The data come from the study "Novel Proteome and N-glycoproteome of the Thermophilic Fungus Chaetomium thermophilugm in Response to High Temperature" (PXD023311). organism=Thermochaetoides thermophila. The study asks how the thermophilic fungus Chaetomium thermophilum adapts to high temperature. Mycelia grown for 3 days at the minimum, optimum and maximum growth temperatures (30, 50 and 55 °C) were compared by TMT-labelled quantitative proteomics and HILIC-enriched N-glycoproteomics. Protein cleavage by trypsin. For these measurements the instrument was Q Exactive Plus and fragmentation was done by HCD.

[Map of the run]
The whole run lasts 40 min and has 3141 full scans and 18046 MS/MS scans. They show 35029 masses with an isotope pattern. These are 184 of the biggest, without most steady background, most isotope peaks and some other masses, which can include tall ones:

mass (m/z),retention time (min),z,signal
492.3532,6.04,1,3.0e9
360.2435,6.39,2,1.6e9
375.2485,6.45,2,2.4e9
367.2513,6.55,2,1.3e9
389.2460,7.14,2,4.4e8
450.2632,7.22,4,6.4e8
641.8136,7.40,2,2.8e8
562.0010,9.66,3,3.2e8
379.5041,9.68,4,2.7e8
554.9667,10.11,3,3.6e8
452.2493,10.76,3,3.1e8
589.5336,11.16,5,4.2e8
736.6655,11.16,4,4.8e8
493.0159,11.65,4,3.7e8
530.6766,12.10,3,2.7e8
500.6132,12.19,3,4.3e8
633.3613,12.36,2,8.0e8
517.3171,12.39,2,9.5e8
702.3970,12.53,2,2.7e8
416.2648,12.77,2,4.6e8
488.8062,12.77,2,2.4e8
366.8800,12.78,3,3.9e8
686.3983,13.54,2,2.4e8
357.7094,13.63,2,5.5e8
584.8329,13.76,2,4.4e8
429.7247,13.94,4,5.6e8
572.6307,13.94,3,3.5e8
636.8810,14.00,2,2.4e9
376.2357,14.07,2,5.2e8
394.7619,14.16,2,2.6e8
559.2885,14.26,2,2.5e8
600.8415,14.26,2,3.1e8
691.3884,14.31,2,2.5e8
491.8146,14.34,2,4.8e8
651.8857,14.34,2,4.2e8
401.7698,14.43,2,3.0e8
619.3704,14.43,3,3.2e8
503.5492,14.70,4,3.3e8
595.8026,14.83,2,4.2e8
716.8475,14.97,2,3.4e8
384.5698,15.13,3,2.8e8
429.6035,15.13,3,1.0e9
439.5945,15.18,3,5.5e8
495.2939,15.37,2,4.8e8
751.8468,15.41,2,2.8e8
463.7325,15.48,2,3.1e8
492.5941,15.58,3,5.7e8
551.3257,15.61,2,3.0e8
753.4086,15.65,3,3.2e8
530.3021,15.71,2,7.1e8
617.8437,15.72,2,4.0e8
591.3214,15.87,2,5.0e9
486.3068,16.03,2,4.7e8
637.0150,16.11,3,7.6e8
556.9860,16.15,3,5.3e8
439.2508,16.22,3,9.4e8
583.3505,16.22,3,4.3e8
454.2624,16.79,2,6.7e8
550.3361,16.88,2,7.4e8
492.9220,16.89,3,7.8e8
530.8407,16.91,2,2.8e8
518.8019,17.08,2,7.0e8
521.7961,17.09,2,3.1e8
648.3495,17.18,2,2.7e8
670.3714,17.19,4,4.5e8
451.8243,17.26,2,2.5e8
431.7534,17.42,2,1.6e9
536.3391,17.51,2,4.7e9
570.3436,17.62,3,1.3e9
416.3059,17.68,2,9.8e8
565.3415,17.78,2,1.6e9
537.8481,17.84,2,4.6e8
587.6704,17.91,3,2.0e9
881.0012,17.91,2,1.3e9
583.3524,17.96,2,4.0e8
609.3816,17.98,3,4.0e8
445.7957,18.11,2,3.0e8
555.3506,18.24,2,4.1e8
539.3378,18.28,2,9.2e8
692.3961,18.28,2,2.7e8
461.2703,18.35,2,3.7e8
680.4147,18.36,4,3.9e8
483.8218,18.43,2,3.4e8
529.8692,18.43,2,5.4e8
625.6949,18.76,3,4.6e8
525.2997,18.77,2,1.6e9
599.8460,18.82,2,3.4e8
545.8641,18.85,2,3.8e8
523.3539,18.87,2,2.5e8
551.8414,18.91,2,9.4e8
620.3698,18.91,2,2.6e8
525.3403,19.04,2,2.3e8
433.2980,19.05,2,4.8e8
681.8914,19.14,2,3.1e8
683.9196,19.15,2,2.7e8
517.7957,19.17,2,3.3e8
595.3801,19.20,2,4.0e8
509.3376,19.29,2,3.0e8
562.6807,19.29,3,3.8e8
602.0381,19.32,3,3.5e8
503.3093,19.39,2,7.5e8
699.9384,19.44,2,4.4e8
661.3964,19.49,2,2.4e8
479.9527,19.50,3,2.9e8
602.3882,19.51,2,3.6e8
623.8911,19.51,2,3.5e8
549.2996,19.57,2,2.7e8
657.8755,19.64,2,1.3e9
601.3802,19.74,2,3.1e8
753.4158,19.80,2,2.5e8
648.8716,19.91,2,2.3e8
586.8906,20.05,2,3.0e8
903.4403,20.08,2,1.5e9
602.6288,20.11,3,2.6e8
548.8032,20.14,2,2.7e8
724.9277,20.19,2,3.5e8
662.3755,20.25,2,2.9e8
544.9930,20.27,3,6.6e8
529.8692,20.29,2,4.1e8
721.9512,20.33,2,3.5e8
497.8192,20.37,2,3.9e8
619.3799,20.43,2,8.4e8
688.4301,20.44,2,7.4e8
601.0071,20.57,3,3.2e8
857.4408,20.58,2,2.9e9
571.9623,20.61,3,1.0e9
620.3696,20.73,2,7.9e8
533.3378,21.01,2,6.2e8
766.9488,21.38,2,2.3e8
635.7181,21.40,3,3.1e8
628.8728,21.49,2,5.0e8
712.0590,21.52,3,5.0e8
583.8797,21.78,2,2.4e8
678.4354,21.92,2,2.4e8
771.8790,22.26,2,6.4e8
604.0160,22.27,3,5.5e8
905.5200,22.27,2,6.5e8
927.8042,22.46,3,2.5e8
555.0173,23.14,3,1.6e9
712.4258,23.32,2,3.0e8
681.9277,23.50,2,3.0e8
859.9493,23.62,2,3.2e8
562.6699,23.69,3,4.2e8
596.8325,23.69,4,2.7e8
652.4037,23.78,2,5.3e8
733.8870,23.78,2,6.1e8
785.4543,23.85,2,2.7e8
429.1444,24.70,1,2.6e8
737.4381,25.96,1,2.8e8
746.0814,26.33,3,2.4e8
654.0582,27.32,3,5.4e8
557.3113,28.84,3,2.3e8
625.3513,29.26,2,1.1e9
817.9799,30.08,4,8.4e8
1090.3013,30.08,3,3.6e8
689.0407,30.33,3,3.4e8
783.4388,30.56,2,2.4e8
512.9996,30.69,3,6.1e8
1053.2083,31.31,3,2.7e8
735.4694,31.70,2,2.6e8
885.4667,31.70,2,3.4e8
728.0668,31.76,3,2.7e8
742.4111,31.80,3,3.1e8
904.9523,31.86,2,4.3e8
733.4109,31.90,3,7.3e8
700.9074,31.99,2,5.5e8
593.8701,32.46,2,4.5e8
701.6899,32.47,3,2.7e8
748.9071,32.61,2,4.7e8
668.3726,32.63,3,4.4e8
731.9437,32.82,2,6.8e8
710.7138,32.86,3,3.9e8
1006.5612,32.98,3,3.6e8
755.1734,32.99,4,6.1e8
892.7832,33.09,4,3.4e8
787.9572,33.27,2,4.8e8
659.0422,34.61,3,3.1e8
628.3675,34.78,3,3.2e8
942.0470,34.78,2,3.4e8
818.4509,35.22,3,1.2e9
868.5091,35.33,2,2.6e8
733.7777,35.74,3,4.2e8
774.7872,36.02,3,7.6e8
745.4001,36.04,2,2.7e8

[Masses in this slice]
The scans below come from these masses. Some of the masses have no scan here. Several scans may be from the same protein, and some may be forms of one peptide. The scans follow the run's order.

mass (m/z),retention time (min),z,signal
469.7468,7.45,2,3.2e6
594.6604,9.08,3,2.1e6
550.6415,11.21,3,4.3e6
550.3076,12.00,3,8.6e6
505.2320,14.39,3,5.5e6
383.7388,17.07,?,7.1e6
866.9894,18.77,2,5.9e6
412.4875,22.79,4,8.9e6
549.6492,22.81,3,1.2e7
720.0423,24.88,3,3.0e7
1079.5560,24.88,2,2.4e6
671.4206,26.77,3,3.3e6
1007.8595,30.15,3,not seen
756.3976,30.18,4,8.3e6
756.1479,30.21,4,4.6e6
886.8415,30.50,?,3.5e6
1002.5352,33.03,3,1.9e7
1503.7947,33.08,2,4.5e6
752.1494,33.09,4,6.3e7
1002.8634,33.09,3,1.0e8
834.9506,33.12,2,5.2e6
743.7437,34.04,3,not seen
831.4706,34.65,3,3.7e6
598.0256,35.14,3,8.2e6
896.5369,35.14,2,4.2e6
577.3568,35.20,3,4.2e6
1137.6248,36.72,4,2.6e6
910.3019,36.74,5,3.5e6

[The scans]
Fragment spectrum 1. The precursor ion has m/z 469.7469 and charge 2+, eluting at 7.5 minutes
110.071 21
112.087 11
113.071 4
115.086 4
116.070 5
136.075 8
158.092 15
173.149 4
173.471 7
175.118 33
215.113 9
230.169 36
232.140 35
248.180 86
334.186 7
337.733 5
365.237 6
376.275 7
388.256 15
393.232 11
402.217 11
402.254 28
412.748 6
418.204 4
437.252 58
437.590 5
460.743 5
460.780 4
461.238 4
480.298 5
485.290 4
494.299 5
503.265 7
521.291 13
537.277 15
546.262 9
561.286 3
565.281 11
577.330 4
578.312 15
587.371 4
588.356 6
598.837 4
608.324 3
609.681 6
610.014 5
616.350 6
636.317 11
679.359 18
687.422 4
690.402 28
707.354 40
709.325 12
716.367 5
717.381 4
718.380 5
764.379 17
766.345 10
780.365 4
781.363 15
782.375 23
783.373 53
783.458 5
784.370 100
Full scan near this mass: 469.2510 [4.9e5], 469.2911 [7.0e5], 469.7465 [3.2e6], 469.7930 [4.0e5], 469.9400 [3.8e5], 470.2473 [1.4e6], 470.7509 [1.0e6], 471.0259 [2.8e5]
Candidates:
1. [+229.1629]-YGADAGR (fairly high, 90%)
Fragment ions: 112.087 (immonium R-NH3), 136.075 (immonium Y), 158.092 (y1-NH3), 175.118 (y1), 215.113 (y2-NH3), 230.169 (intact tag), 232.140 (y2), 365.237 (a1), 393.232 (b1), 418.204 (y4), 460.743 (prec-H2O++), 461.238 (prec-NH3++), 521.291 (b3), 546.262 (y6), 608.324 (a4), 636.317 (b4), 679.359 (a5), 707.354 (b5), 764.379 (b6)

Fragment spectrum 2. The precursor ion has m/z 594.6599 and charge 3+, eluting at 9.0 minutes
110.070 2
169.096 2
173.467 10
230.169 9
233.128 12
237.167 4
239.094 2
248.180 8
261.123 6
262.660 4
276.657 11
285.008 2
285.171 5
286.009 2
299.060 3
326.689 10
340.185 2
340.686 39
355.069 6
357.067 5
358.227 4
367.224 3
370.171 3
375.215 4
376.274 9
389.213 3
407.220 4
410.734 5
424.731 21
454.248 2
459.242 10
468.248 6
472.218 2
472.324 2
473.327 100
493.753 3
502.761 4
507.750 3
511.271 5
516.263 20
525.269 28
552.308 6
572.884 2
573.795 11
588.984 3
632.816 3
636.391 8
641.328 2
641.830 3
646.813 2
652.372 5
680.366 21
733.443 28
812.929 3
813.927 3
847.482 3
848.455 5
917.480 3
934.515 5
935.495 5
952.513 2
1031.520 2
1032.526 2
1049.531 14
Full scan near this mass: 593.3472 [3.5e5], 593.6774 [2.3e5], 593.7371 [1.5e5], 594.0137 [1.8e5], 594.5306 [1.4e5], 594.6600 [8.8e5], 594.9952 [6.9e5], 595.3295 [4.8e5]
Candidates:
1. [+229.1629]-QH[+57.0215]QPASNPYPK[+229.1629] (fairly high, 90%)
Fragment ions: 110.070 (immonium H), 169.096 (internal PA), 230.169 (intact tag), 233.128 (internal PY-CO), 237.167 (y2++), 261.123 (internal PY), 276.657 (b2++), 340.686 (b3++), 358.227 (b1), 367.224 (y4++), 370.171 (internal PASN), 376.274 (y1), 389.213 (b4++), 424.731 (b5++), 459.242 (b6-H2O++), 468.248 (b6++), 472.218 (internal NPYP), 473.327 (y2), 516.263 (b7-H2O++), 525.269 (b7++), 552.308 (b2), 573.795 (b8++), 588.984 (prec-NH3+++), 636.391 (y3), 646.813 (b9-NH3++), 652.372 (a3), 680.366 (b3), 733.443 (y4), 847.482 (y5), 848.455 (b5), 917.480 (b6-H2O), 934.515 (y6), 935.495 (b6), 1031.520 (b7-H2O), 1032.526 (b7-H2O iso1), 1049.531 (b7)

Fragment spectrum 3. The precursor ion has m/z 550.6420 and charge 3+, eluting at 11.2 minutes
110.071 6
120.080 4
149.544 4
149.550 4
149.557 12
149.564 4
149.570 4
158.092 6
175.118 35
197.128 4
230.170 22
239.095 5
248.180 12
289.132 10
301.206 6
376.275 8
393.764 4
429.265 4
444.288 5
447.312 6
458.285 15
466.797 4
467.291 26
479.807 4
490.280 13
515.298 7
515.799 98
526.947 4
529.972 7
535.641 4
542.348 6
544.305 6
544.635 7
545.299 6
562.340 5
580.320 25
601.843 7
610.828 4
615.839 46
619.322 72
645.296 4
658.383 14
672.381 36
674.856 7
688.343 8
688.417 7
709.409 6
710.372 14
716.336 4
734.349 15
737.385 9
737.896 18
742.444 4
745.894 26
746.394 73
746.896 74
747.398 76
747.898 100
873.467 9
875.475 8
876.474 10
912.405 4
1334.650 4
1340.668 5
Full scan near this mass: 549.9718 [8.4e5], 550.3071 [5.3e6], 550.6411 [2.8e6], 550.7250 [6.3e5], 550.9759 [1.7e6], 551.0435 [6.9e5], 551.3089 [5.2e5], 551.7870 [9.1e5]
Candidates:
1. [+229.1629]-AQK[+229.1629]EN[+0.9840]EAIMR as its M+1 isotope (fairly high, 90%)
Fragment ions: 158.092 (y1-NH3), 175.118 (y1), 230.170 (intact tag), 289.132 (y2-NH3), 301.206 (b1), 393.764 (b3++), 429.265 (b2), 458.285 (b4++), 490.280 (y4), 515.799 (b5++), 544.305 (prec-H2O+++), 544.635 (prec-NH3+++), 580.320 (b6++), 610.828 (y8++), 615.839 (b7++), 619.322 (y5), 672.381 (b8++), 674.856 (y9++), 716.336 (y6-H2O), 734.349 (y6), 737.896 (b9++)

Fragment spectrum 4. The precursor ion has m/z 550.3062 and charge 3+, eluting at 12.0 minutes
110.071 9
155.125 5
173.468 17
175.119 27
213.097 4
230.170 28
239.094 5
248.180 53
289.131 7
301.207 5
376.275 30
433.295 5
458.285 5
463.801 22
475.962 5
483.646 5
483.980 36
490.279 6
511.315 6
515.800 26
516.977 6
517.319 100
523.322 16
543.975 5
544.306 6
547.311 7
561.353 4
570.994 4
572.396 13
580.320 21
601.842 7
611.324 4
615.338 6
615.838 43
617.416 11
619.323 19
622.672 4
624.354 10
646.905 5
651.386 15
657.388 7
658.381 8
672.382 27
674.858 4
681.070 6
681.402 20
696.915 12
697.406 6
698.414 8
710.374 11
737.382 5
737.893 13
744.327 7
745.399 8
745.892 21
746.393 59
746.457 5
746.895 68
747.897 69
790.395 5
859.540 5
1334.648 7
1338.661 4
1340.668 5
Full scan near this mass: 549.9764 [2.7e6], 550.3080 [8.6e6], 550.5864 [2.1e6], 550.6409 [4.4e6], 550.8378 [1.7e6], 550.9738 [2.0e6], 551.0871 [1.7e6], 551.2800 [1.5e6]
Candidates:
1. [+229.1629]-AQK[+229.1629]EN[+0.9840]EAIMR (high, 98%)
Fragment ions: 175.119 (y1), 230.170 (intact tag), 289.131 (y2-NH3), 301.207 (b1), 458.285 (b4++), 490.279 (y4), 515.800 (b5++), 544.306 (prec-H2O+++), 580.320 (b6++), 615.838 (b7++), 619.323 (y5), 672.382 (b8++), 674.858 (y9++)

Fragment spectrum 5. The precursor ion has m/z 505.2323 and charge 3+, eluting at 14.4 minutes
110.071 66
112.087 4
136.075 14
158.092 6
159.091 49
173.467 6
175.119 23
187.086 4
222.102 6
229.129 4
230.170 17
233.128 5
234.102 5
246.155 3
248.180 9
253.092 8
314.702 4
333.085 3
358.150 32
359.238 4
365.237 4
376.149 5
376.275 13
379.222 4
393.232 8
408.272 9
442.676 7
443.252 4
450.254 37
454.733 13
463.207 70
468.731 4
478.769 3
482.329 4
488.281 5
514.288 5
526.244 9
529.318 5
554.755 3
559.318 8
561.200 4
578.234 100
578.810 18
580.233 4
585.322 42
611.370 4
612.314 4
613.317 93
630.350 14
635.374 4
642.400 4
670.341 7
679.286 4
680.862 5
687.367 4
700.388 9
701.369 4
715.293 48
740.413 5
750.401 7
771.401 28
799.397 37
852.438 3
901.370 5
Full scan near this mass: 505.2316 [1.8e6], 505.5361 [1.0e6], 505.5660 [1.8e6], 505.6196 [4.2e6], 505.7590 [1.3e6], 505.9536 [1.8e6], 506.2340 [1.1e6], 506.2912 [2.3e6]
Candidates:
1. [+229.1629]-YGYWHDGC[+57.0215]AR (high, 99%)
Fragment ions: 110.071 (immonium H), 112.087 (immonium R-NH3), 136.075 (immonium Y), 158.092 (y1-NH3), 159.091 (immonium W), 175.119 (y1), 229.129 (y2-NH3), 230.170 (intact tag), 246.155 (y2), 253.092 (internal HD), 333.085 (internal DGC[+57.0215]), 358.150 (y6++), 365.237 (a1), 393.232 (b1), 442.676 (y7-NH3++), 450.254 (b2), 463.207 (y4), 468.731 (b5++), 526.244 (b6++), 554.755 (b7++), 578.234 (y5), 585.322 (a3), 613.317 (b3), 715.293 (y6), 771.401 (a4), 799.397 (b4), 901.370 (y7)

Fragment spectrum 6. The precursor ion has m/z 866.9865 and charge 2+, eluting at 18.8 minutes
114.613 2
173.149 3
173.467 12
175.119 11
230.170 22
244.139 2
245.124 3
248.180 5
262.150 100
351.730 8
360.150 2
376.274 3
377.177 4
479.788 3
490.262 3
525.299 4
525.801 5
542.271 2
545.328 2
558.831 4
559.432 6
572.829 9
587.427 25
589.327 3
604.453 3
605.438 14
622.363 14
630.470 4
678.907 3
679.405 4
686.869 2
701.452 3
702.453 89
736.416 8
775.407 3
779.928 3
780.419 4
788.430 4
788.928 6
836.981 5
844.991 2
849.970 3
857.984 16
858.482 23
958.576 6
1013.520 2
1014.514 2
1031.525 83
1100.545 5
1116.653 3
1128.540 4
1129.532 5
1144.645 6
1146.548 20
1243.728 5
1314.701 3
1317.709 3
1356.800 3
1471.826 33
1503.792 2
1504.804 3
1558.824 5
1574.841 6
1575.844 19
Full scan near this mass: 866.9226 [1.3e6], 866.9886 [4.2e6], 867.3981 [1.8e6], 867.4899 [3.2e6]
Candidates:
1. [+229.1629]-K[+229.1629]N[+0.9840]GAQWVIDSR (high, 99%)
Fragment ions: 175.119 (y1), 230.170 (intact tag), 244.139 (y2-H2O), 245.124 (y2-NH3), 262.150 (y2), 360.150 (y3-NH3), 377.177 (y3), 479.788 (b5++), 490.262 (y4), 559.432 (a1), 572.829 (b6++), 587.427 (b1), 589.327 (y5), 622.363 (b7++), 678.907 (b8++), 679.405 (b8++ iso1), 702.453 (b2), 736.416 (b9++), 775.407 (y6), 779.928 (b10++), 857.984 (prec-H2O++), 858.482 (prec-NH3++), 958.576 (b5), 1013.520 (y9-H2O), 1031.525 (y9), 1116.653 (a6), 1128.540 (y10-H2O), 1129.532 (y10-NH3), 1144.645 (b6), 1146.548 (y10), 1243.728 (b7), 1356.800 (b8), 1471.826 (b9)

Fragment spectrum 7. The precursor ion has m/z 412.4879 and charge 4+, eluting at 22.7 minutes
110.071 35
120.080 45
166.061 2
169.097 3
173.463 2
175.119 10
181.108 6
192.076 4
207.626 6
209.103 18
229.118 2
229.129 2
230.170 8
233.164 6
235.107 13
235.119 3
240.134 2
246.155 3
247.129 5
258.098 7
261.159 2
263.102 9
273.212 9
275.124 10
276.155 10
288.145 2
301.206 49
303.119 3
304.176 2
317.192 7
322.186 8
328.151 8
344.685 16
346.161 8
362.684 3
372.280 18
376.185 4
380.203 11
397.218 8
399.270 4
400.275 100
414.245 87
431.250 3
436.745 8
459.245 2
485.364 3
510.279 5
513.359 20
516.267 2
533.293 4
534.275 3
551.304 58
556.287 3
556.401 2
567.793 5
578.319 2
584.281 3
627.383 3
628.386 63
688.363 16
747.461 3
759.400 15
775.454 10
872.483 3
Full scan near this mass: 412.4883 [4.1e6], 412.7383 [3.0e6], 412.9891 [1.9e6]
Candidates:
1. [+229.1629]-AVIDFLAHHPAAR (high, 99%)
Fragment ions: 110.071 (immonium H), 120.080 (immonium F), 169.097 (internal PA), 175.119 (y1), 181.108 (internal AH-CO), 207.626 (y4++), 209.103 (internal AH), 229.118 (internal ID), 229.129 (y2-NH3), 230.170 (intact tag), 233.164 (internal FL-CO), 235.107 (internal DF-CO), 235.119 (internal HP), 240.134 (internal PAA), 246.155 (y2), 247.129 (internal HH-CO), 261.159 (internal FL), 263.102 (internal DF), 273.212 (a1), 275.124 (internal HH), 276.155 (y5++), 301.206 (b1), 317.192 (y3), 322.186 (internal LAH), 344.685 (y6++), 346.161 (internal AHH), 372.280 (a2), 376.185 (internal IDF), 380.203 (y7++), 397.218 (y4-NH3), 400.275 (b2), 414.245 (y4), 436.745 (y8++), 459.245 (internal LAHH), 485.364 (a3), 510.279 (y9++), 513.359 (b3), 534.275 (y5-NH3), 551.304 (y5), 567.793 (y10++), 628.386 (b4), 688.363 (y6), 747.461 (a5), 759.400 (y7), 775.454 (b5), 872.483 (y8)

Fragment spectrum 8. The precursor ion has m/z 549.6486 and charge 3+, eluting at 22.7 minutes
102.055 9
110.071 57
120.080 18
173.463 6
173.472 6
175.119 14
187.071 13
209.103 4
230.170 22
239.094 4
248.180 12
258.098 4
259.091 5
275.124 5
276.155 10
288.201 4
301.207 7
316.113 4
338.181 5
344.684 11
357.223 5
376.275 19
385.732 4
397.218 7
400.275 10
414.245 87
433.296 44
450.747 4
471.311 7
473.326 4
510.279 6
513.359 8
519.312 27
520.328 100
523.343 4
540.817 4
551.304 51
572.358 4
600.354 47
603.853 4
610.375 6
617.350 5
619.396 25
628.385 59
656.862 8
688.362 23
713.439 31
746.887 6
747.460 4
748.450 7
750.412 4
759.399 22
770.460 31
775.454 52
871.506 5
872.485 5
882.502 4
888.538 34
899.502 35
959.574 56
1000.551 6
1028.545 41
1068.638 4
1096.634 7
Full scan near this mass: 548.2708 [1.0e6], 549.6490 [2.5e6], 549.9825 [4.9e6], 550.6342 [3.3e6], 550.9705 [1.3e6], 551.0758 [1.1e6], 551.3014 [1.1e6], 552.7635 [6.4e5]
Same neutral mass as scan 7, in a different charge state and at about the same time. The peaks in common include scan 7's y4, y5, y5++, y6, y6++, y7, y8 and y9++.
Candidates:
1. [+229.1629]-AVIDFLAHHPAAR (high, 99%)
Fragment ions: 110.071 (immonium H), 120.080 (immonium F), 175.119 (y1), 209.103 (internal AH), 230.170 (intact tag), 275.124 (internal HH), 276.155 (y5++), 301.207 (b1), 344.684 (y6++), 397.218 (y4-NH3), 400.275 (b2), 414.245 (y4), 510.279 (y9++), 513.359 (b3), 551.304 (y5), 610.375 (b4-H2O), 617.350 (b9++), 628.385 (b4), 688.362 (y6), 747.460 (a5), 759.399 (y7), 775.454 (b5), 872.485 (y8), 888.538 (b6), 959.574 (b7), 1068.638 (a8), 1096.634 (b8)

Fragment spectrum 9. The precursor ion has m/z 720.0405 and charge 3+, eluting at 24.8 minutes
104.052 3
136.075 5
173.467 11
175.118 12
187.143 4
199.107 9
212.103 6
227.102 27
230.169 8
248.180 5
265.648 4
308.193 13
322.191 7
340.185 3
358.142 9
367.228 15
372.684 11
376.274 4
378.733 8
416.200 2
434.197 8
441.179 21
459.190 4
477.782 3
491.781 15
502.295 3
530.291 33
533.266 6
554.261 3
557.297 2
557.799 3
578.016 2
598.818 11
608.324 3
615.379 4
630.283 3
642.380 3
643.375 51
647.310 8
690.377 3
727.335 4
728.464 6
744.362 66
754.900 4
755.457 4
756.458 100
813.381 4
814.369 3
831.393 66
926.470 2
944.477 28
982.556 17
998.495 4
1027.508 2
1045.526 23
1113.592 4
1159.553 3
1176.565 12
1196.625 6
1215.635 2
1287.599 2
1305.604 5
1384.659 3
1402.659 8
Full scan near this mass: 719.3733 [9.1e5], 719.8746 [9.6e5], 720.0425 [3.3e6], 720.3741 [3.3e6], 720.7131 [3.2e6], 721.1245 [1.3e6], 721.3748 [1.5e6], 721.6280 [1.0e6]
Candidates:
1. [+229.1629]-HYILPEMTLSPNVGSDR (high, 99%)
Fragment ions: 104.052 (immonium M), 136.075 (immonium Y), 175.118 (y1), 199.107 (internal PE-CO), 212.103 (internal PN), 227.102 (internal PE), 230.169 (intact tag), 265.648 (b2++), 322.191 (b3++), 340.185 (internal LPE), 358.142 (internal PEM), 367.228 (b1), 372.684 (y7++), 378.733 (b4++), 416.200 (y8++), 434.197 (y4), 459.190 (internal PEMT), 491.781 (b6++), 502.295 (a2), 530.291 (b2), 533.266 (y5), 557.297 (b7++), 557.799 (b7++ iso1), 598.818 (b8-H2O++), 615.379 (a3), 630.283 (y6-NH3), 643.375 (b3), 647.310 (y6), 727.335 (y7-NH3), 728.464 (a4), 744.362 (y7), 756.458 (b4), 813.381 (y8-H2O), 814.369 (y8-NH3), 831.393 (y8), 926.470 (y9-H2O), 944.477 (y9), 982.556 (b6), 1027.508 (y10-H2O), 1045.526 (y10), 1113.592 (b7), 1176.565 (y11), 1196.625 (b8-H2O), 1287.599 (y12-H2O), 1305.604 (y12), 1384.659 (y13-H2O), 1402.659 (y13)

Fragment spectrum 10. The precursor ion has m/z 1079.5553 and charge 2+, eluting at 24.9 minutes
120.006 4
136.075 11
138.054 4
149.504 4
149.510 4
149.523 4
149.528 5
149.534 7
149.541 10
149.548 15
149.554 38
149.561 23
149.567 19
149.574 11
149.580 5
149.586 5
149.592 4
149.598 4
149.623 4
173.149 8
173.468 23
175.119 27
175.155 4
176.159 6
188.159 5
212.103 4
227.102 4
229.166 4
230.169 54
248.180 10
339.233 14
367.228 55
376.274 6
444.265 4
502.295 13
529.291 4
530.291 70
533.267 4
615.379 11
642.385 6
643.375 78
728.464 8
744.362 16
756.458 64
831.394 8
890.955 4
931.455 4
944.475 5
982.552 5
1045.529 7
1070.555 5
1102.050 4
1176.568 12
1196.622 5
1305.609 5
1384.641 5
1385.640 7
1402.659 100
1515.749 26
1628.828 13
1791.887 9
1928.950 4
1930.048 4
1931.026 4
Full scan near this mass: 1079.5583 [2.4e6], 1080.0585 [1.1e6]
Same neutral mass as scan 9, at another charge and at about the same time. The peaks in common include scan 9's y5, y7, y8, y9, y10, y11, y12 and y13.
Candidates:
1. [+229.1629]-HYILPEMTLSPNVGSDR (high, 99%)
Fragment ions: 136.075 (immonium Y), 175.119 (y1), 212.103 (internal PN), 227.102 (internal PE), 230.169 (intact tag), 339.233 (a1), 367.228 (b1), 502.295 (a2), 530.291 (b2), 533.267 (y5), 615.379 (a3), 643.375 (b3), 728.464 (a4), 744.362 (y7), 756.458 (b4), 831.394 (y8), 944.475 (y9), 982.552 (b6), 1045.529 (y10), 1070.555 (prec-H2O++), 1176.568 (y11), 1196.622 (b8-H2O), 1305.609 (y12), 1384.641 (y13-H2O), 1385.640 (y13-NH3), 1402.659 (y13), 1515.749 (y14), 1628.828 (y15), 1791.887 (y16)

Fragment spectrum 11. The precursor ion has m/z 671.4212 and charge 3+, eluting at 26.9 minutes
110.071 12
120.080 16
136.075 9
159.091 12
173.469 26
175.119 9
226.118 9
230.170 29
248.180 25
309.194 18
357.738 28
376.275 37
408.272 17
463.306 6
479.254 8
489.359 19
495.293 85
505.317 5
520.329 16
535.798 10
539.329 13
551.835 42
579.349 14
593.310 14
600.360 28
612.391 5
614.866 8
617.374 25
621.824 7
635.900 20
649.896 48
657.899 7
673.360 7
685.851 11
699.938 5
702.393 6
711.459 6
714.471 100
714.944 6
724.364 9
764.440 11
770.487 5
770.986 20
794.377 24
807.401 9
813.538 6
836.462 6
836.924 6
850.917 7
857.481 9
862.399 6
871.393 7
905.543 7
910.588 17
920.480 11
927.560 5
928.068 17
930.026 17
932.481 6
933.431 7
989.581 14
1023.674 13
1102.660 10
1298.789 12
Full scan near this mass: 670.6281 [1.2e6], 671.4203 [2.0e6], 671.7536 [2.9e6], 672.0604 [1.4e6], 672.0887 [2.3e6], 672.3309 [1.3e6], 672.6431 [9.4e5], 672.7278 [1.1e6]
Candidates:
1. [+229.1629]-WK[+229.1629]TDLPVPQLK[+229.1629] (high, 99%)
Fragment ions: 159.091 (immonium W), 226.118 (internal PQ), 230.170 (intact tag), 357.738 (y4++), 376.275 (y1), 489.359 (y2), 495.293 (b4++), 551.835 (b5++), 600.360 (b6++), 649.896 (b7++), 714.471 (y4), 813.538 (y5), 910.588 (y6), 989.581 (b4), 1023.674 (y7), 1102.660 (b5), 1298.789 (b7)

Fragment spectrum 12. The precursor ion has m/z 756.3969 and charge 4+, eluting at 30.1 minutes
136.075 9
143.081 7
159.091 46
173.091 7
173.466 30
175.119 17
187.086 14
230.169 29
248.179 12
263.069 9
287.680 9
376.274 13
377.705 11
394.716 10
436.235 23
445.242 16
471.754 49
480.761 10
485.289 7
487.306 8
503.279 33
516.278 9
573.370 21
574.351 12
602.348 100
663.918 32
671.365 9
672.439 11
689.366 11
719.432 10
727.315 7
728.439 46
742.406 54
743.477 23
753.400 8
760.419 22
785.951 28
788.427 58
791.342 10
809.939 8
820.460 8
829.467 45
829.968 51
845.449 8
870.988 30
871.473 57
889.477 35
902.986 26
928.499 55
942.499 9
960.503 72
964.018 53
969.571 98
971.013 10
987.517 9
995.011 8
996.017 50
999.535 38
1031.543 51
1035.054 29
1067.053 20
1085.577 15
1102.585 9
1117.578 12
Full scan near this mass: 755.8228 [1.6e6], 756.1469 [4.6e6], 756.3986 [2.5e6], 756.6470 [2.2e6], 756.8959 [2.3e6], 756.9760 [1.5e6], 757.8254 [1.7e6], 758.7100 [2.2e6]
Candidates:
1. [+229.1629]-SWVWTAAADM[+15.9949]SDEK[+229.1629]PEAVTLAIR as its M+1 isotope (high, 99%)
Fragment ions: 143.081 (internal AA), 159.091 (immonium W), 173.091 (internal TA), 175.119 (y1), 230.169 (intact tag), 263.069 (internal DM[+15.9949]), 485.289 (y9++), 487.306 (internal EK[+229.1629]), 503.279 (b2), 573.370 (y5), 574.351 (a3), 602.348 (b3), 663.918 (y10++), 672.439 (y6), 689.366 (internal SDEK[+229.1629]), 719.432 (y11-H2O++), 728.439 (y11++), 743.477 (y7), 785.951 (y12++), 788.427 (b4), 820.460 (y13-H2O++), 829.467 (y13++), 829.968 (y13++ iso1), 870.988 (y14-CH4SO++), 871.473 (b5-H2O), 889.477 (b5), 902.986 (y14++), 942.499 (b6-H2O), 964.018 (y16-CH4SO++), 969.571 (y9), 996.017 (y16++), 1031.543 (b7), 1035.054 (y18-CH4SO++), 1067.053 (y18++), 1085.577 (y19-CH4SO++), 1102.585 (b8), 1117.578 (y19++)

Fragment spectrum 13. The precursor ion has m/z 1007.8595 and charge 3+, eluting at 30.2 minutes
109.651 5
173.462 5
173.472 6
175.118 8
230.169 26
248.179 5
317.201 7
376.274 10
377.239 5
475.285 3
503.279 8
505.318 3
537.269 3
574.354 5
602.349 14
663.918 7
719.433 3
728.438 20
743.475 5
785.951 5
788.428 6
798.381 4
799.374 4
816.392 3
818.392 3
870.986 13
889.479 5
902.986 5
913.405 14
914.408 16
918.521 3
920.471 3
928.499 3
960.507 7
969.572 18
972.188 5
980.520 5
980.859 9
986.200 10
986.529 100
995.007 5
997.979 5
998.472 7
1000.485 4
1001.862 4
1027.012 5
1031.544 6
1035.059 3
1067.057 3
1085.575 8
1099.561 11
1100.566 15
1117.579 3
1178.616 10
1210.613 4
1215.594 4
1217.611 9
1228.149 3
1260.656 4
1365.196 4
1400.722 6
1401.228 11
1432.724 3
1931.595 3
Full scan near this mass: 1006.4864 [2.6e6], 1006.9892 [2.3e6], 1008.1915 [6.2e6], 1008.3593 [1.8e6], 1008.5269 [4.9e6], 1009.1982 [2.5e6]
Candidates:
1. [+229.1629]-SWVWTAAADM[+15.9949]SDEK[+229.1629]PEAVTLAIR (high, 99%)
Fragment ions: 175.118 (y1), 230.169 (intact tag), 317.201 (b1), 475.285 (a2), 503.279 (b2), 574.354 (a3), 602.349 (b3), 663.918 (y10++), 719.433 (y11-H2O++), 728.438 (y11++), 743.475 (y7), 785.951 (y12++), 788.428 (b4), 870.986 (y14-CH4SO++), 889.479 (b5), 902.986 (y14++), 960.507 (b6), 969.572 (y9), 986.529 (prec-CH4SO+++), 1001.862 (prec-H2O+++), 1027.012 (b14++), 1031.544 (b7), 1035.059 (y18-CH4SO++), 1067.057 (y18++), 1085.575 (y19-CH4SO++), 1117.579 (y19++), 1178.616 (y20-CH4SO++), 1210.613 (y20++), 1217.611 (b9)

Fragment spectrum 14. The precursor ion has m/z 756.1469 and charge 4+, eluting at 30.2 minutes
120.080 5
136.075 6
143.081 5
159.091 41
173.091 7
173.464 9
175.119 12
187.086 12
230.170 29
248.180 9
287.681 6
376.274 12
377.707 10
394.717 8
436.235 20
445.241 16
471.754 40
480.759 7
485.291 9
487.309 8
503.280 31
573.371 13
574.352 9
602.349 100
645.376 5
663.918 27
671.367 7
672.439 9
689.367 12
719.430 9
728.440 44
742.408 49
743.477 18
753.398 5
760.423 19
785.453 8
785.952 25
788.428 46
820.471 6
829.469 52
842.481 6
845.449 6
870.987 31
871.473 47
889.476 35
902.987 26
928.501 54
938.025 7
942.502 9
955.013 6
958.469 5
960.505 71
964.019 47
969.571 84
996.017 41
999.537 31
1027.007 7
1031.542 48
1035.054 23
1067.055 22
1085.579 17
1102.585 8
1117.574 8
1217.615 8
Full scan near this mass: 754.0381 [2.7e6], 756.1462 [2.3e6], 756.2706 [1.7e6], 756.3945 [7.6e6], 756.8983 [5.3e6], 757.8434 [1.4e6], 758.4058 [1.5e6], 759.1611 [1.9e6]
Same neutral mass as scan 13, in a different charge state and at about the same time. The peaks in common include scan 13's y7, y9, y10++, y11++, y12++, y14++, y18++ and y19++.
Candidates:
1. [+229.1629]-SWVWTAAADM[+15.9949]SDEK[+229.1629]PEAVTLAIR (high, 99%)
Fragment ions: 143.081 (internal AA), 159.091 (immonium W), 173.091 (internal TA), 175.119 (y1), 230.170 (intact tag), 485.291 (y9++), 487.309 (internal EK[+229.1629]), 503.280 (b2), 573.371 (y5), 574.352 (a3), 602.349 (b3), 663.918 (y10++), 672.439 (y6), 689.367 (internal SDEK[+229.1629]), 719.430 (y11-H2O++), 728.440 (y11++), 743.477 (y7), 785.952 (y12++), 788.428 (b4), 820.471 (y13-H2O++), 829.469 (y13++), 870.987 (y14-CH4SO++), 871.473 (b5-H2O), 889.476 (b5), 902.987 (y14++), 942.502 (b6-H2O), 960.505 (b6), 964.019 (y16-CH4SO++), 969.571 (y9), 996.017 (y16++), 1027.007 (b14++), 1031.542 (b7), 1035.054 (y18-CH4SO++), 1067.055 (y18++), 1085.579 (y19-CH4SO++), 1102.585 (b8), 1117.574 (y19++), 1217.615 (b9)

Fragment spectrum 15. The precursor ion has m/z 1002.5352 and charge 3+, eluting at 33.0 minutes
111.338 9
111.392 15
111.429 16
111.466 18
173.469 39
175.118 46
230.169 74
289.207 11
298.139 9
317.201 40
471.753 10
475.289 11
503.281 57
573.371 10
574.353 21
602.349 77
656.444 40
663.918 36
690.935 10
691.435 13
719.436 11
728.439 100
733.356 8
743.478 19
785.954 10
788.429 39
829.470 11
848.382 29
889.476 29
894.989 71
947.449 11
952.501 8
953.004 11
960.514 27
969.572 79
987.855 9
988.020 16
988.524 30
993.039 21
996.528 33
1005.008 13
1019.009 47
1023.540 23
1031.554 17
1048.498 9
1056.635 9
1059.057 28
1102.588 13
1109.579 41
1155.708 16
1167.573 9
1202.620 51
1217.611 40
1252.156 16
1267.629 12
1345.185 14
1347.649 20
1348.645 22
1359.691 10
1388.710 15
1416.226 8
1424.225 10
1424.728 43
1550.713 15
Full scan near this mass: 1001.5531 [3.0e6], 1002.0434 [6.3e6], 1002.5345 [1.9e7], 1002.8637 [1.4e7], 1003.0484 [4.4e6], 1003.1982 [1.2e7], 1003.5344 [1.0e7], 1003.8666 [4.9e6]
Against scan 13, the neutral mass is about 15.97 Da lighter. The peaks in common include that scan's b7, b9, y1, y7, y9, y10++, y11++ and y12++. Shifted by that mass, divided by the ion's charge: scan 13's b14++ to 1019.009, y14++ to 894.989, y18++ to 1059.057, y19++ to 1109.579, y20++ to 1202.620.
Candidates:
1. [+229.1629]-SWVWTAAADMSDEK[+229.1629]PEAVTLAIR (fairly high, 90%)
Fragment ions: 175.118 (y1), 230.169 (intact tag), 289.207 (a1), 298.139 (internal PEA), 317.201 (b1), 475.289 (a2), 503.281 (b2), 573.371 (y5), 574.353 (a3), 602.349 (b3), 663.918 (y10++), 719.436 (y11-H2O++), 728.439 (y11++), 743.478 (y7), 785.954 (y12++), 788.429 (b4), 829.470 (y13++), 889.476 (b5), 894.989 (y14++), 952.501 (y15++), 953.004 (y15++ iso1), 960.514 (b6), 969.572 (y9), 988.020 (y16++), 988.524 (y16++ iso1), 996.528 (prec-H2O+++), 1019.009 (b14++), 1023.540 (y17++), 1031.554 (b7), 1059.057 (y18++), 1102.588 (b8), 1109.579 (y19++), 1167.573 (b17++), 1202.620 (y20++), 1217.611 (b9), 1252.156 (y21++), 1267.629 (b19++), 1345.185 (y22++), 1348.645 (b10), 1359.691 (b21++), 1416.226 (b22++), 1550.713 (b12)

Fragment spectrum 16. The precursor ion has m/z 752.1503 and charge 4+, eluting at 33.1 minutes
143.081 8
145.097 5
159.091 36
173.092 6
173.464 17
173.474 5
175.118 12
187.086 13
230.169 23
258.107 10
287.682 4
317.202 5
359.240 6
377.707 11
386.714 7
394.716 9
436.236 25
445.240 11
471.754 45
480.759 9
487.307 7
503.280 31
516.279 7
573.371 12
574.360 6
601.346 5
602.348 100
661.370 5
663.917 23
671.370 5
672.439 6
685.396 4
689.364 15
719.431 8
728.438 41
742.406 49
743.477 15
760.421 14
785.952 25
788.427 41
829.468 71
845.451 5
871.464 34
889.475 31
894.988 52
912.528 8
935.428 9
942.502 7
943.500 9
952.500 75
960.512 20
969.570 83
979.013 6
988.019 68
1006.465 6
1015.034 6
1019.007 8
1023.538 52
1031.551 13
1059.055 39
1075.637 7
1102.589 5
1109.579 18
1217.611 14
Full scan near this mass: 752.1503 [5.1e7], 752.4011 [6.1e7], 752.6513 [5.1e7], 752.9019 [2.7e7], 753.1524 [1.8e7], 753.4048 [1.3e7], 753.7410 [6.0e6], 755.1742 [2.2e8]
Same neutral mass as scan 15, at another charge and at about the same time. The peaks in common include scan 15's y12++, y13++, y14++, y15++, y16++, y17++, y18++ and y19++.
Candidates:
1. [+229.1629]-SWVWTAAADMSDEK[+229.1629]PEAVTLAIR (high, 99%)
Fragment ions: 143.081 (internal AA), 145.097 (internal TA-CO), 159.091 (immonium W), 173.092 (internal TA), 175.118 (y1), 230.169 (intact tag), 258.107 (internal AAD), 317.202 (b1), 359.240 (y3), 487.307 (internal EK[+229.1629]), 503.280 (b2), 573.371 (y5), 602.348 (b3), 663.917 (y10++), 672.439 (y6), 689.364 (internal SDEK[+229.1629]), 719.431 (y11-H2O++), 728.438 (y11++), 743.477 (y7), 785.952 (y12++), 788.427 (b4), 829.468 (y13++), 871.464 (b5-H2O), 889.475 (b5), 894.988 (y14++), 942.502 (b6-H2O), 943.500 (y15-H2O++), 952.500 (y15++), 960.512 (b6), 969.570 (y9), 979.013 (y16-H2O++), 988.019 (y16++), 1015.034 (y17-NH3++), 1019.007 (b14++), 1023.538 (y17++), 1031.551 (b7), 1059.055 (y18++), 1102.589 (b8), 1109.579 (y19++), 1217.611 (b9)

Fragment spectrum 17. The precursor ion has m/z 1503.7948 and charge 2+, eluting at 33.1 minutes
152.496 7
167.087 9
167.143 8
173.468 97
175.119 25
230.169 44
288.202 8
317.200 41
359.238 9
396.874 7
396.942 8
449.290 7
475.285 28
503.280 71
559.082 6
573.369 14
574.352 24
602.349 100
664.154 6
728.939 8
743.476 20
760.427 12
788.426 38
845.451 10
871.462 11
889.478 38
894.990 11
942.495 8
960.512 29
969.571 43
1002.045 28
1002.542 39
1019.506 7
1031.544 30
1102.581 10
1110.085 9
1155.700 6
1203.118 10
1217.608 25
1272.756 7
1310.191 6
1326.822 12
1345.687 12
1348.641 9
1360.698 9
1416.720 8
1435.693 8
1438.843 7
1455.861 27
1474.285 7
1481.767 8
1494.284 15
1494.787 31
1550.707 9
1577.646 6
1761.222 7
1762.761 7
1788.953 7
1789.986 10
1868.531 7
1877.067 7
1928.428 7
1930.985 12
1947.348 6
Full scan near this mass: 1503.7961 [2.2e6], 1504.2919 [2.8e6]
Candidates:
1. [+229.1629]-SWVWTAAADMSDEK[+229.1629]PEAVTLAIR as its M+1 isotope (high, 99%)
Fragment ions: 175.119 (y1), 230.169 (intact tag), 288.202 (y2), 317.200 (b1), 359.238 (y3), 475.285 (a2), 503.280 (b2), 573.369 (y5), 574.352 (a3), 602.349 (b3), 743.476 (y7), 760.427 (a4), 788.426 (b4), 871.462 (b5-H2O), 889.478 (b5), 894.990 (y14++), 942.495 (b6-H2O), 960.512 (b6), 969.571 (y9), 1031.544 (b7), 1102.581 (b8), 1217.608 (b9), 1326.822 (y10), 1348.641 (b10), 1435.693 (b11), 1438.843 (y11-NH3), 1455.861 (y11), 1494.284 (prec-H2O++), 1494.787 (prec-NH3++), 1550.707 (b12), 1788.953 (y14)

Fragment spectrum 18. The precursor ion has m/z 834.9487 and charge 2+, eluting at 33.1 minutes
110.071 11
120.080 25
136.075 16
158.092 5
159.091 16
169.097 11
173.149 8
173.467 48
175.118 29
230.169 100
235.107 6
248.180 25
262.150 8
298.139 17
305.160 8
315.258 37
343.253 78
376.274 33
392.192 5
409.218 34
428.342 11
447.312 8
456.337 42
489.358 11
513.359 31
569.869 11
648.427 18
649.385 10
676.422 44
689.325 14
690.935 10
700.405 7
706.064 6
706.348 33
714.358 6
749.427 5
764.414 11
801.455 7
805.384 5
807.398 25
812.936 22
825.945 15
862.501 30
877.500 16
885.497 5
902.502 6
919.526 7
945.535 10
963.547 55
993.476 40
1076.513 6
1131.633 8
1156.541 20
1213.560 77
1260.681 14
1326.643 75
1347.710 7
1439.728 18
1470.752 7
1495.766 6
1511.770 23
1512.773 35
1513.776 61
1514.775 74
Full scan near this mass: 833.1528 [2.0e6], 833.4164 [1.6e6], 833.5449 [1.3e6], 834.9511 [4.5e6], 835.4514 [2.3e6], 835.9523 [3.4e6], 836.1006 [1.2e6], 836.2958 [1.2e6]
Candidates:
1. [+229.1629]-LLGYWTPAESFR (high, 99%)
Fragment ions: 120.080 (immonium F), 136.075 (immonium Y), 158.092 (y1-NH3), 159.091 (immonium W), 169.097 (internal PA), 175.118 (y1), 230.169 (intact tag), 235.107 (internal SF), 298.139 (internal PAE), 305.160 (y2-NH3), 315.258 (a1), 343.253 (b1), 392.192 (y3-NH3), 409.218 (y3), 428.342 (a2), 456.337 (b2), 513.359 (b3), 648.427 (a4), 676.422 (b4), 689.325 (y6-NH3), 706.348 (y6), 807.398 (y7), 825.945 (prec-H2O++), 862.501 (b5), 945.535 (b6-H2O), 963.547 (b6), 993.476 (y8), 1131.633 (b8), 1156.541 (y9), 1213.560 (y10), 1260.681 (b9), 1326.643 (y11), 1347.710 (b10)

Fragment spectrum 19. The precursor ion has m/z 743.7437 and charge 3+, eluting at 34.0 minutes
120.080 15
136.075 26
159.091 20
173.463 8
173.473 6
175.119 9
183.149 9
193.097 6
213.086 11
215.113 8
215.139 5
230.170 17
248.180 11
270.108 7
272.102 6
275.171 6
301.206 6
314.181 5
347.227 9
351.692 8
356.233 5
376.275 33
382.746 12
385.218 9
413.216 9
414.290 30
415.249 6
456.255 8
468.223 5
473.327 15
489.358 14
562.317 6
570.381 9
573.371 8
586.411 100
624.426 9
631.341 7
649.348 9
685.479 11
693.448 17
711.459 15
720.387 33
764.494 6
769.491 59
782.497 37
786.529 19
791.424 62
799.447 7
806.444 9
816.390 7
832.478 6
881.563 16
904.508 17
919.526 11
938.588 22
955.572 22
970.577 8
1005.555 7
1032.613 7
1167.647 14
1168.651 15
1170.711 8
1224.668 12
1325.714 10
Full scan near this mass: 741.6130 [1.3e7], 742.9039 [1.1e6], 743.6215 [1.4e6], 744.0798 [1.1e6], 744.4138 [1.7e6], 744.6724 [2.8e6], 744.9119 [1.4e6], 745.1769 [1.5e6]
Candidates:
1. [+229.1629]-NAFSAAITGPDWPVALTIR (high, 99%)
Fragment ions: 120.080 (immonium F), 159.091 (immonium W), 175.119 (y1), 230.170 (intact tag), 270.108 (internal GPD), 415.249 (b2), 562.317 (b3), 573.371 (y5), 631.341 (b4-H2O), 649.348 (b4), 720.387 (b5), 769.491 (y7), 791.424 (b6), 904.508 (b7), 955.572 (y8), 1005.555 (b8), 1167.647 (y10), 1168.651 (y10 iso1), 1224.668 (y11), 1325.714 (y12)

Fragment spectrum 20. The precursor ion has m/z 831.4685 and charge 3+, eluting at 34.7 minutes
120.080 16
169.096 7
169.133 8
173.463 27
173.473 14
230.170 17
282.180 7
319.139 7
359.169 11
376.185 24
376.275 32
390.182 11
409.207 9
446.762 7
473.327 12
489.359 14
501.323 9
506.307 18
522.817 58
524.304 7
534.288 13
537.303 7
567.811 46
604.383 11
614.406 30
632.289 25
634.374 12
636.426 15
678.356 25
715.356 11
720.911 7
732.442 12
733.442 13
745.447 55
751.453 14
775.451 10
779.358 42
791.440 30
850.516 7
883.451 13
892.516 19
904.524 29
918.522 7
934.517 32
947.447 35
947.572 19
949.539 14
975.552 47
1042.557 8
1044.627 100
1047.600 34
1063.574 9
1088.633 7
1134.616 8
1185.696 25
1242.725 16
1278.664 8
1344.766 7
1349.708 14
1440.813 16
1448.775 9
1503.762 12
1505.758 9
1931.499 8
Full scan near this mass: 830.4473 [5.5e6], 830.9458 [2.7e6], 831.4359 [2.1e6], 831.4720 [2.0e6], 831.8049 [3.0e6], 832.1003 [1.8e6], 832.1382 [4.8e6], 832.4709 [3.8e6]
Candidates:
1. [+229.1629]-GTLIMFGNASGAVPPVDLFK[+229.1629] (fairly high, 95%)
Fragment ions: 120.080 (immonium F), 230.170 (intact tag), 319.139 (internal FGN), 376.185 (internal DLF), 376.275 (y1), 409.207 (internal PPVD), 473.327 (a3), 501.323 (b3), 522.817 (y7++), 614.406 (b4), 636.426 (y3), 733.442 (y4-H2O), 745.447 (b5), 751.453 (y4), 850.516 (y5), 892.516 (b6), 947.572 (y6), 949.539 (b7), 1044.627 (y7), 1063.574 (b8), 1134.616 (b9), 1278.664 (b11), 1349.708 (b12), 1448.775 (b13)

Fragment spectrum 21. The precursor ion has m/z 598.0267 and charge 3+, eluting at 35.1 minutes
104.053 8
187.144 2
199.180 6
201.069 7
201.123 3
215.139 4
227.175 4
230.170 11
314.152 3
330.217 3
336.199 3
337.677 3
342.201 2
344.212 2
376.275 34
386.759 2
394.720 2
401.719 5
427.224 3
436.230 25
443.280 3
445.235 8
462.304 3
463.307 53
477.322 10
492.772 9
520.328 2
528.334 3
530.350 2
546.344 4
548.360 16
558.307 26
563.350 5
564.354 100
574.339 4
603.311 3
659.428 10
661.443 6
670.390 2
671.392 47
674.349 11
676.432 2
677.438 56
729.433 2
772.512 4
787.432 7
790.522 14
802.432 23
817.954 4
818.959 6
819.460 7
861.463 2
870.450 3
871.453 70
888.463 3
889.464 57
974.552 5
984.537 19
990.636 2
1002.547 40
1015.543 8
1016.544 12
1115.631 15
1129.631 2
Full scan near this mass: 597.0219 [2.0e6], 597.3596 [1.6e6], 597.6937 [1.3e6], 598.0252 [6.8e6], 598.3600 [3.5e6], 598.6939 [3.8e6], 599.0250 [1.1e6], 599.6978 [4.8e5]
Candidates:
1. [+229.1629]-NVDLMSLLLTSK[+229.1629] (high, 99%)
Fragment ions: 104.053 (immonium M), 187.144 (internal LT-CO), 199.180 (internal LL-CO), 201.123 (internal SL), 215.139 (internal LT), 227.175 (internal LL), 230.170 (intact tag), 330.217 (y4-H2O++), 344.212 (b1), 376.275 (y1), 386.759 (y5-H2O++), 443.280 (b2), 463.307 (y2), 546.344 (y3-H2O), 558.307 (b3), 564.354 (y3), 659.428 (y4-H2O), 671.392 (b4), 677.438 (y4), 772.512 (y5-H2O), 790.522 (y5), 802.432 (b5), 861.463 (a6), 871.453 (b6-H2O), 889.464 (b6), 974.552 (a7), 984.537 (b7-H2O), 990.636 (y7), 1002.547 (b7), 1115.631 (b8)

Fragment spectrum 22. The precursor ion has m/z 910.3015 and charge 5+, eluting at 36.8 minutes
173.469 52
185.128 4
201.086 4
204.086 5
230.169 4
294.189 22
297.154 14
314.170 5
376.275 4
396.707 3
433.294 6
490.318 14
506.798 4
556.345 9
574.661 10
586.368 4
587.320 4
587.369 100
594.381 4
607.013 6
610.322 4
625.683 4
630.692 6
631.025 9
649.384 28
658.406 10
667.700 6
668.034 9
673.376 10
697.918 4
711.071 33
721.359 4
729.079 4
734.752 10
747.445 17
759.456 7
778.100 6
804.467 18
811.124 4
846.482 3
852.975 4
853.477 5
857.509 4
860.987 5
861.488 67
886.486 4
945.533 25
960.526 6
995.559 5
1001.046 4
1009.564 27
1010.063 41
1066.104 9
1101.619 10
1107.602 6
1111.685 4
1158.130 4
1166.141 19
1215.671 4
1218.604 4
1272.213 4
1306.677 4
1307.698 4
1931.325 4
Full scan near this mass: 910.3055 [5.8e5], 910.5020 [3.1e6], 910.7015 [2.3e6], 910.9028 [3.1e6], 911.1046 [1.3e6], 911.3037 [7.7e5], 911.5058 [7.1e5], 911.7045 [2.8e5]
Candidates:
1. [+229.1629]-LAPQK[+229.1629]DWPVNNPAQLAEVLSALEAVQAQFNSTAPGGK[+229.1629] (high, 99%)
Fragment ions: 185.128 (internal LA), 201.086 (internal AE), 230.169 (intact tag), 294.189 (y4++), 297.154 (internal APQ), 314.170 (internal LAE), 376.275 (y1), 433.294 (y2), 490.318 (y3), 556.345 (b6++), 587.369 (y4), 610.322 (internal PAQLAE), 649.384 (b7++), 658.406 (y5), 697.918 (b8++), 747.445 (b9++), 759.456 (y6), 804.467 (b10++), 846.482 (y7), 852.975 (b11-NH3++), 853.477 (b11-NH3++ iso1), 861.488 (b11++), 945.533 (b13++), 960.526 (y8), 1001.046 (b14-NH3++), 1009.564 (b14++), 1010.063 (b14++ iso1), 1066.104 (b15++), 1101.619 (b16++), 1107.602 (y9), 1111.685 (b6), 1166.141 (b17++), 1215.671 (b18++), 1272.213 (b19++)

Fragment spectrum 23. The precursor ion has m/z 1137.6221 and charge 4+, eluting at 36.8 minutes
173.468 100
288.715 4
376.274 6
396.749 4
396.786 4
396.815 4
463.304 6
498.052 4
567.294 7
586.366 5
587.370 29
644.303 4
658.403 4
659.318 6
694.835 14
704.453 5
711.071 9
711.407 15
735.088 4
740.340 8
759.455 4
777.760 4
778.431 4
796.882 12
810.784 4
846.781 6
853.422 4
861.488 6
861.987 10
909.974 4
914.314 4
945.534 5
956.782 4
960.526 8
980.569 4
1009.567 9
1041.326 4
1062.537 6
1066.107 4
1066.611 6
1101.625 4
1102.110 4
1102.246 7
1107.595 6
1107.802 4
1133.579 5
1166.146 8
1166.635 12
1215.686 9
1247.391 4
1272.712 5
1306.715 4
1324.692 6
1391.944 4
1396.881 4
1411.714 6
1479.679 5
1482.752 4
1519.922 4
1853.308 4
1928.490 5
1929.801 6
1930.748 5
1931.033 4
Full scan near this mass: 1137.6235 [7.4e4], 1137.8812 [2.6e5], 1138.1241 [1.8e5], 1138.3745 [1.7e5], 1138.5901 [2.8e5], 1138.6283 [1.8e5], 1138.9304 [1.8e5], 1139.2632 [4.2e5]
Same neutral mass as scan 22, at another charge and at about the same time. Recurring here: scan 22's b17++, b18++, y1, y4, y5, y6, y8 and y9.
Candidates:
1. [+229.1629]-LAPQK[+229.1629]DWPVNNPAQLAEVLSALEAVQAQFNSTAPGGK[+229.1629] (fairly high, 90%)
Fragment ions: 376.274 (y1), 587.370 (y4), 658.403 (y5), 759.455 (y6), 861.488 (b11++), 861.987 (b11++ iso1), 945.534 (b13++), 960.526 (y8), 1009.567 (b14++), 1066.107 (b15++), 1066.611 (b15++ iso1), 1101.625 (b16++), 1107.595 (y9), 1166.146 (b17++), 1215.686 (b18++)
Further peaks fit a co-eluting peptide: [+229.1629]-NMITGTSQADC[+57.0215]AILIIASGTGEFEAGISK[+229.1629] [z=3] - 463.304 (y2), 704.453 (y5), 1062.537 (b8), 1133.579 (b9), 1324.692 (y11), 1479.679 (b12), 1482.752 (y13)

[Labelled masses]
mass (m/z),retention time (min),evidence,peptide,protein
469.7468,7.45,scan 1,[+229.1629]-YGADAGR,Carboxylic ester hydrolase (G0S349)
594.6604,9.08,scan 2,[+229.1629]-QH[+57.0215]QPASNPYPK[+229.1629],katG
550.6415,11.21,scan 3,[+229.1629]-AQK[+229.1629]EN[+0.9840]EAIMR as its M+1 isotope,Ran-specific GTPase-activating protein 1-like protein (G0S6K6)
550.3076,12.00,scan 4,[+229.1629]-AQK[+229.1629]EN[+0.9840]EAIMR,Ran-specific GTPase-activating protein 1-like protein (G0S6K6)
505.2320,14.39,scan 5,[+229.1629]-YGYWHDGC[+57.0215]AR,Carboxylic ester hydrolase (G0S349)
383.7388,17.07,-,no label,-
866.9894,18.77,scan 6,[+229.1629]-K[+229.1629]N[+0.9840]GAQWVIDSR,Probable quinone oxidoreductase (G0S805)
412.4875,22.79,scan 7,[+229.1629]-AVIDFLAHHPAAR,F-box domain-containing protein (G0RYH8)
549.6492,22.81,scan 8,[+229.1629]-AVIDFLAHHPAAR,F-box domain-containing protein (G0RYH8)
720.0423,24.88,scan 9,[+229.1629]-HYILPEMTLSPNVGSDR,Ran-specific GTPase-activating protein 1-like protein (G0S6K6)
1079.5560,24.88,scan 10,[+229.1629]-HYILPEMTLSPNVGSDR,Ran-specific GTPase-activating protein 1-like protein (G0S6K6)
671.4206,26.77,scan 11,[+229.1629]-WK[+229.1629]TDLPVPQLK[+229.1629],Probable quinone oxidoreductase (G0S805)
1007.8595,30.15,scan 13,[+229.1629]-SWVWTAAADM[+15.9949]SDEK[+229.1629]PEAVTLAIR,Ran-specific GTPase-activating protein 1-like protein (G0S6K6)
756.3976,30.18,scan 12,[+229.1629]-SWVWTAAADM[+15.9949]SDEK[+229.1629]PEAVTLAIR as its M+1 isotope,Ran-specific GTPase-activating protein 1-like protein (G0S6K6)
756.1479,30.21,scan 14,[+229.1629]-SWVWTAAADM[+15.9949]SDEK[+229.1629]PEAVTLAIR,Ran-specific GTPase-activating protein 1-like protein (G0S6K6)
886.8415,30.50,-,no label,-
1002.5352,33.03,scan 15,[+229.1629]-SWVWTAAADMSDEK[+229.1629]PEAVTLAIR,Ran-specific GTPase-activating protein 1-like protein (G0S6K6)
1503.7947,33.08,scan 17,[+229.1629]-SWVWTAAADMSDEK[+229.1629]PEAVTLAIR as its M+1 isotope,Ran-specific GTPase-activating protein 1-like protein (G0S6K6)
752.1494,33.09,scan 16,[+229.1629]-SWVWTAAADMSDEK[+229.1629]PEAVTLAIR,Ran-specific GTPase-activating protein 1-like protein (G0S6K6)
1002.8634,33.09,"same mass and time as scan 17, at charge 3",[+229.1629]-SWVWTAAADMSDEK[+229.1629]PEAVTLAIR as its M+1 isotope,Ran-specific GTPase-activating protein 1-like protein (G0S6K6)
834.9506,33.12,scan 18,[+229.1629]-LLGYWTPAESFR,F-box domain-containing protein (G0RYH8)
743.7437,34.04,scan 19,[+229.1629]-NAFSAAITGPDWPVALTIR,F-box domain-containing protein (G0RYH8)
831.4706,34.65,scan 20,[+229.1629]-GTLIMFGNASGAVPPVDLFK[+229.1629],Probable quinone oxidoreductase (G0S805)
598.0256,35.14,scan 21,[+229.1629]-NVDLMSLLLTSK[+229.1629],F-box domain-containing protein (G0RYH8)
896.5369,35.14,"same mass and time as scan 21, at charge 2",[+229.1629]-NVDLMSLLLTSK[+229.1629],F-box domain-containing protein (G0RYH8)
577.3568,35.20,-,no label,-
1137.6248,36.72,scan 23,[+229.1629]-LAPQK[+229.1629]DWPVNNPAQLAEVLSALEAVQAQFNSTAPGGK[+229.1629],katG
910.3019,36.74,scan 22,[+229.1629]-LAPQK[+229.1629]DWPVNNPAQLAEVLSALEAVQAQFNSTAPGGK[+229.1629],katG

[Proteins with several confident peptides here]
- Scans 1 and 5: 2 peptides of Carboxylic ester hydrolase (CTHT_0019650, G0S349, Chaetomium thermophilum). These scans cover residues 125-131 and 178-187 of its 395 residues.
- Scans 2, 22 and 23: 2 peptides of Catalase-peroxidase (katG, G0SFS6, Chaetomium thermophilum). These scans cover residues 33-43 and 487-523 of its 723 residues.
- Scans 3, 4, 9, 10, 12, 13, 14, 15, 16 and 17: 3 peptides of Ran-specific GTPase-activating protein 1-like protein (CTHT_0026550, G0S6K6, Chaetomium thermophilum). These scans cover residues 153-192 and 209-218 of its 240 residues.
- Scans 6, 11 and 20: 3 peptides of Probable quinone oxidoreductase (CTHT_0037650, G0S805, Chaetomium thermophilum). These scans cover residues 24-34, 199-209 and 249-268 of its 340 residues.
- Scans 7, 8, 18, 19 and 21: 4 peptides of F-box domain-containing protein (CTHT_0006740, G0RYH8, Chaetomium thermophilum). These scans cover residues 147-158, 240-251, 374-392 and 456-468 of its 687 residues.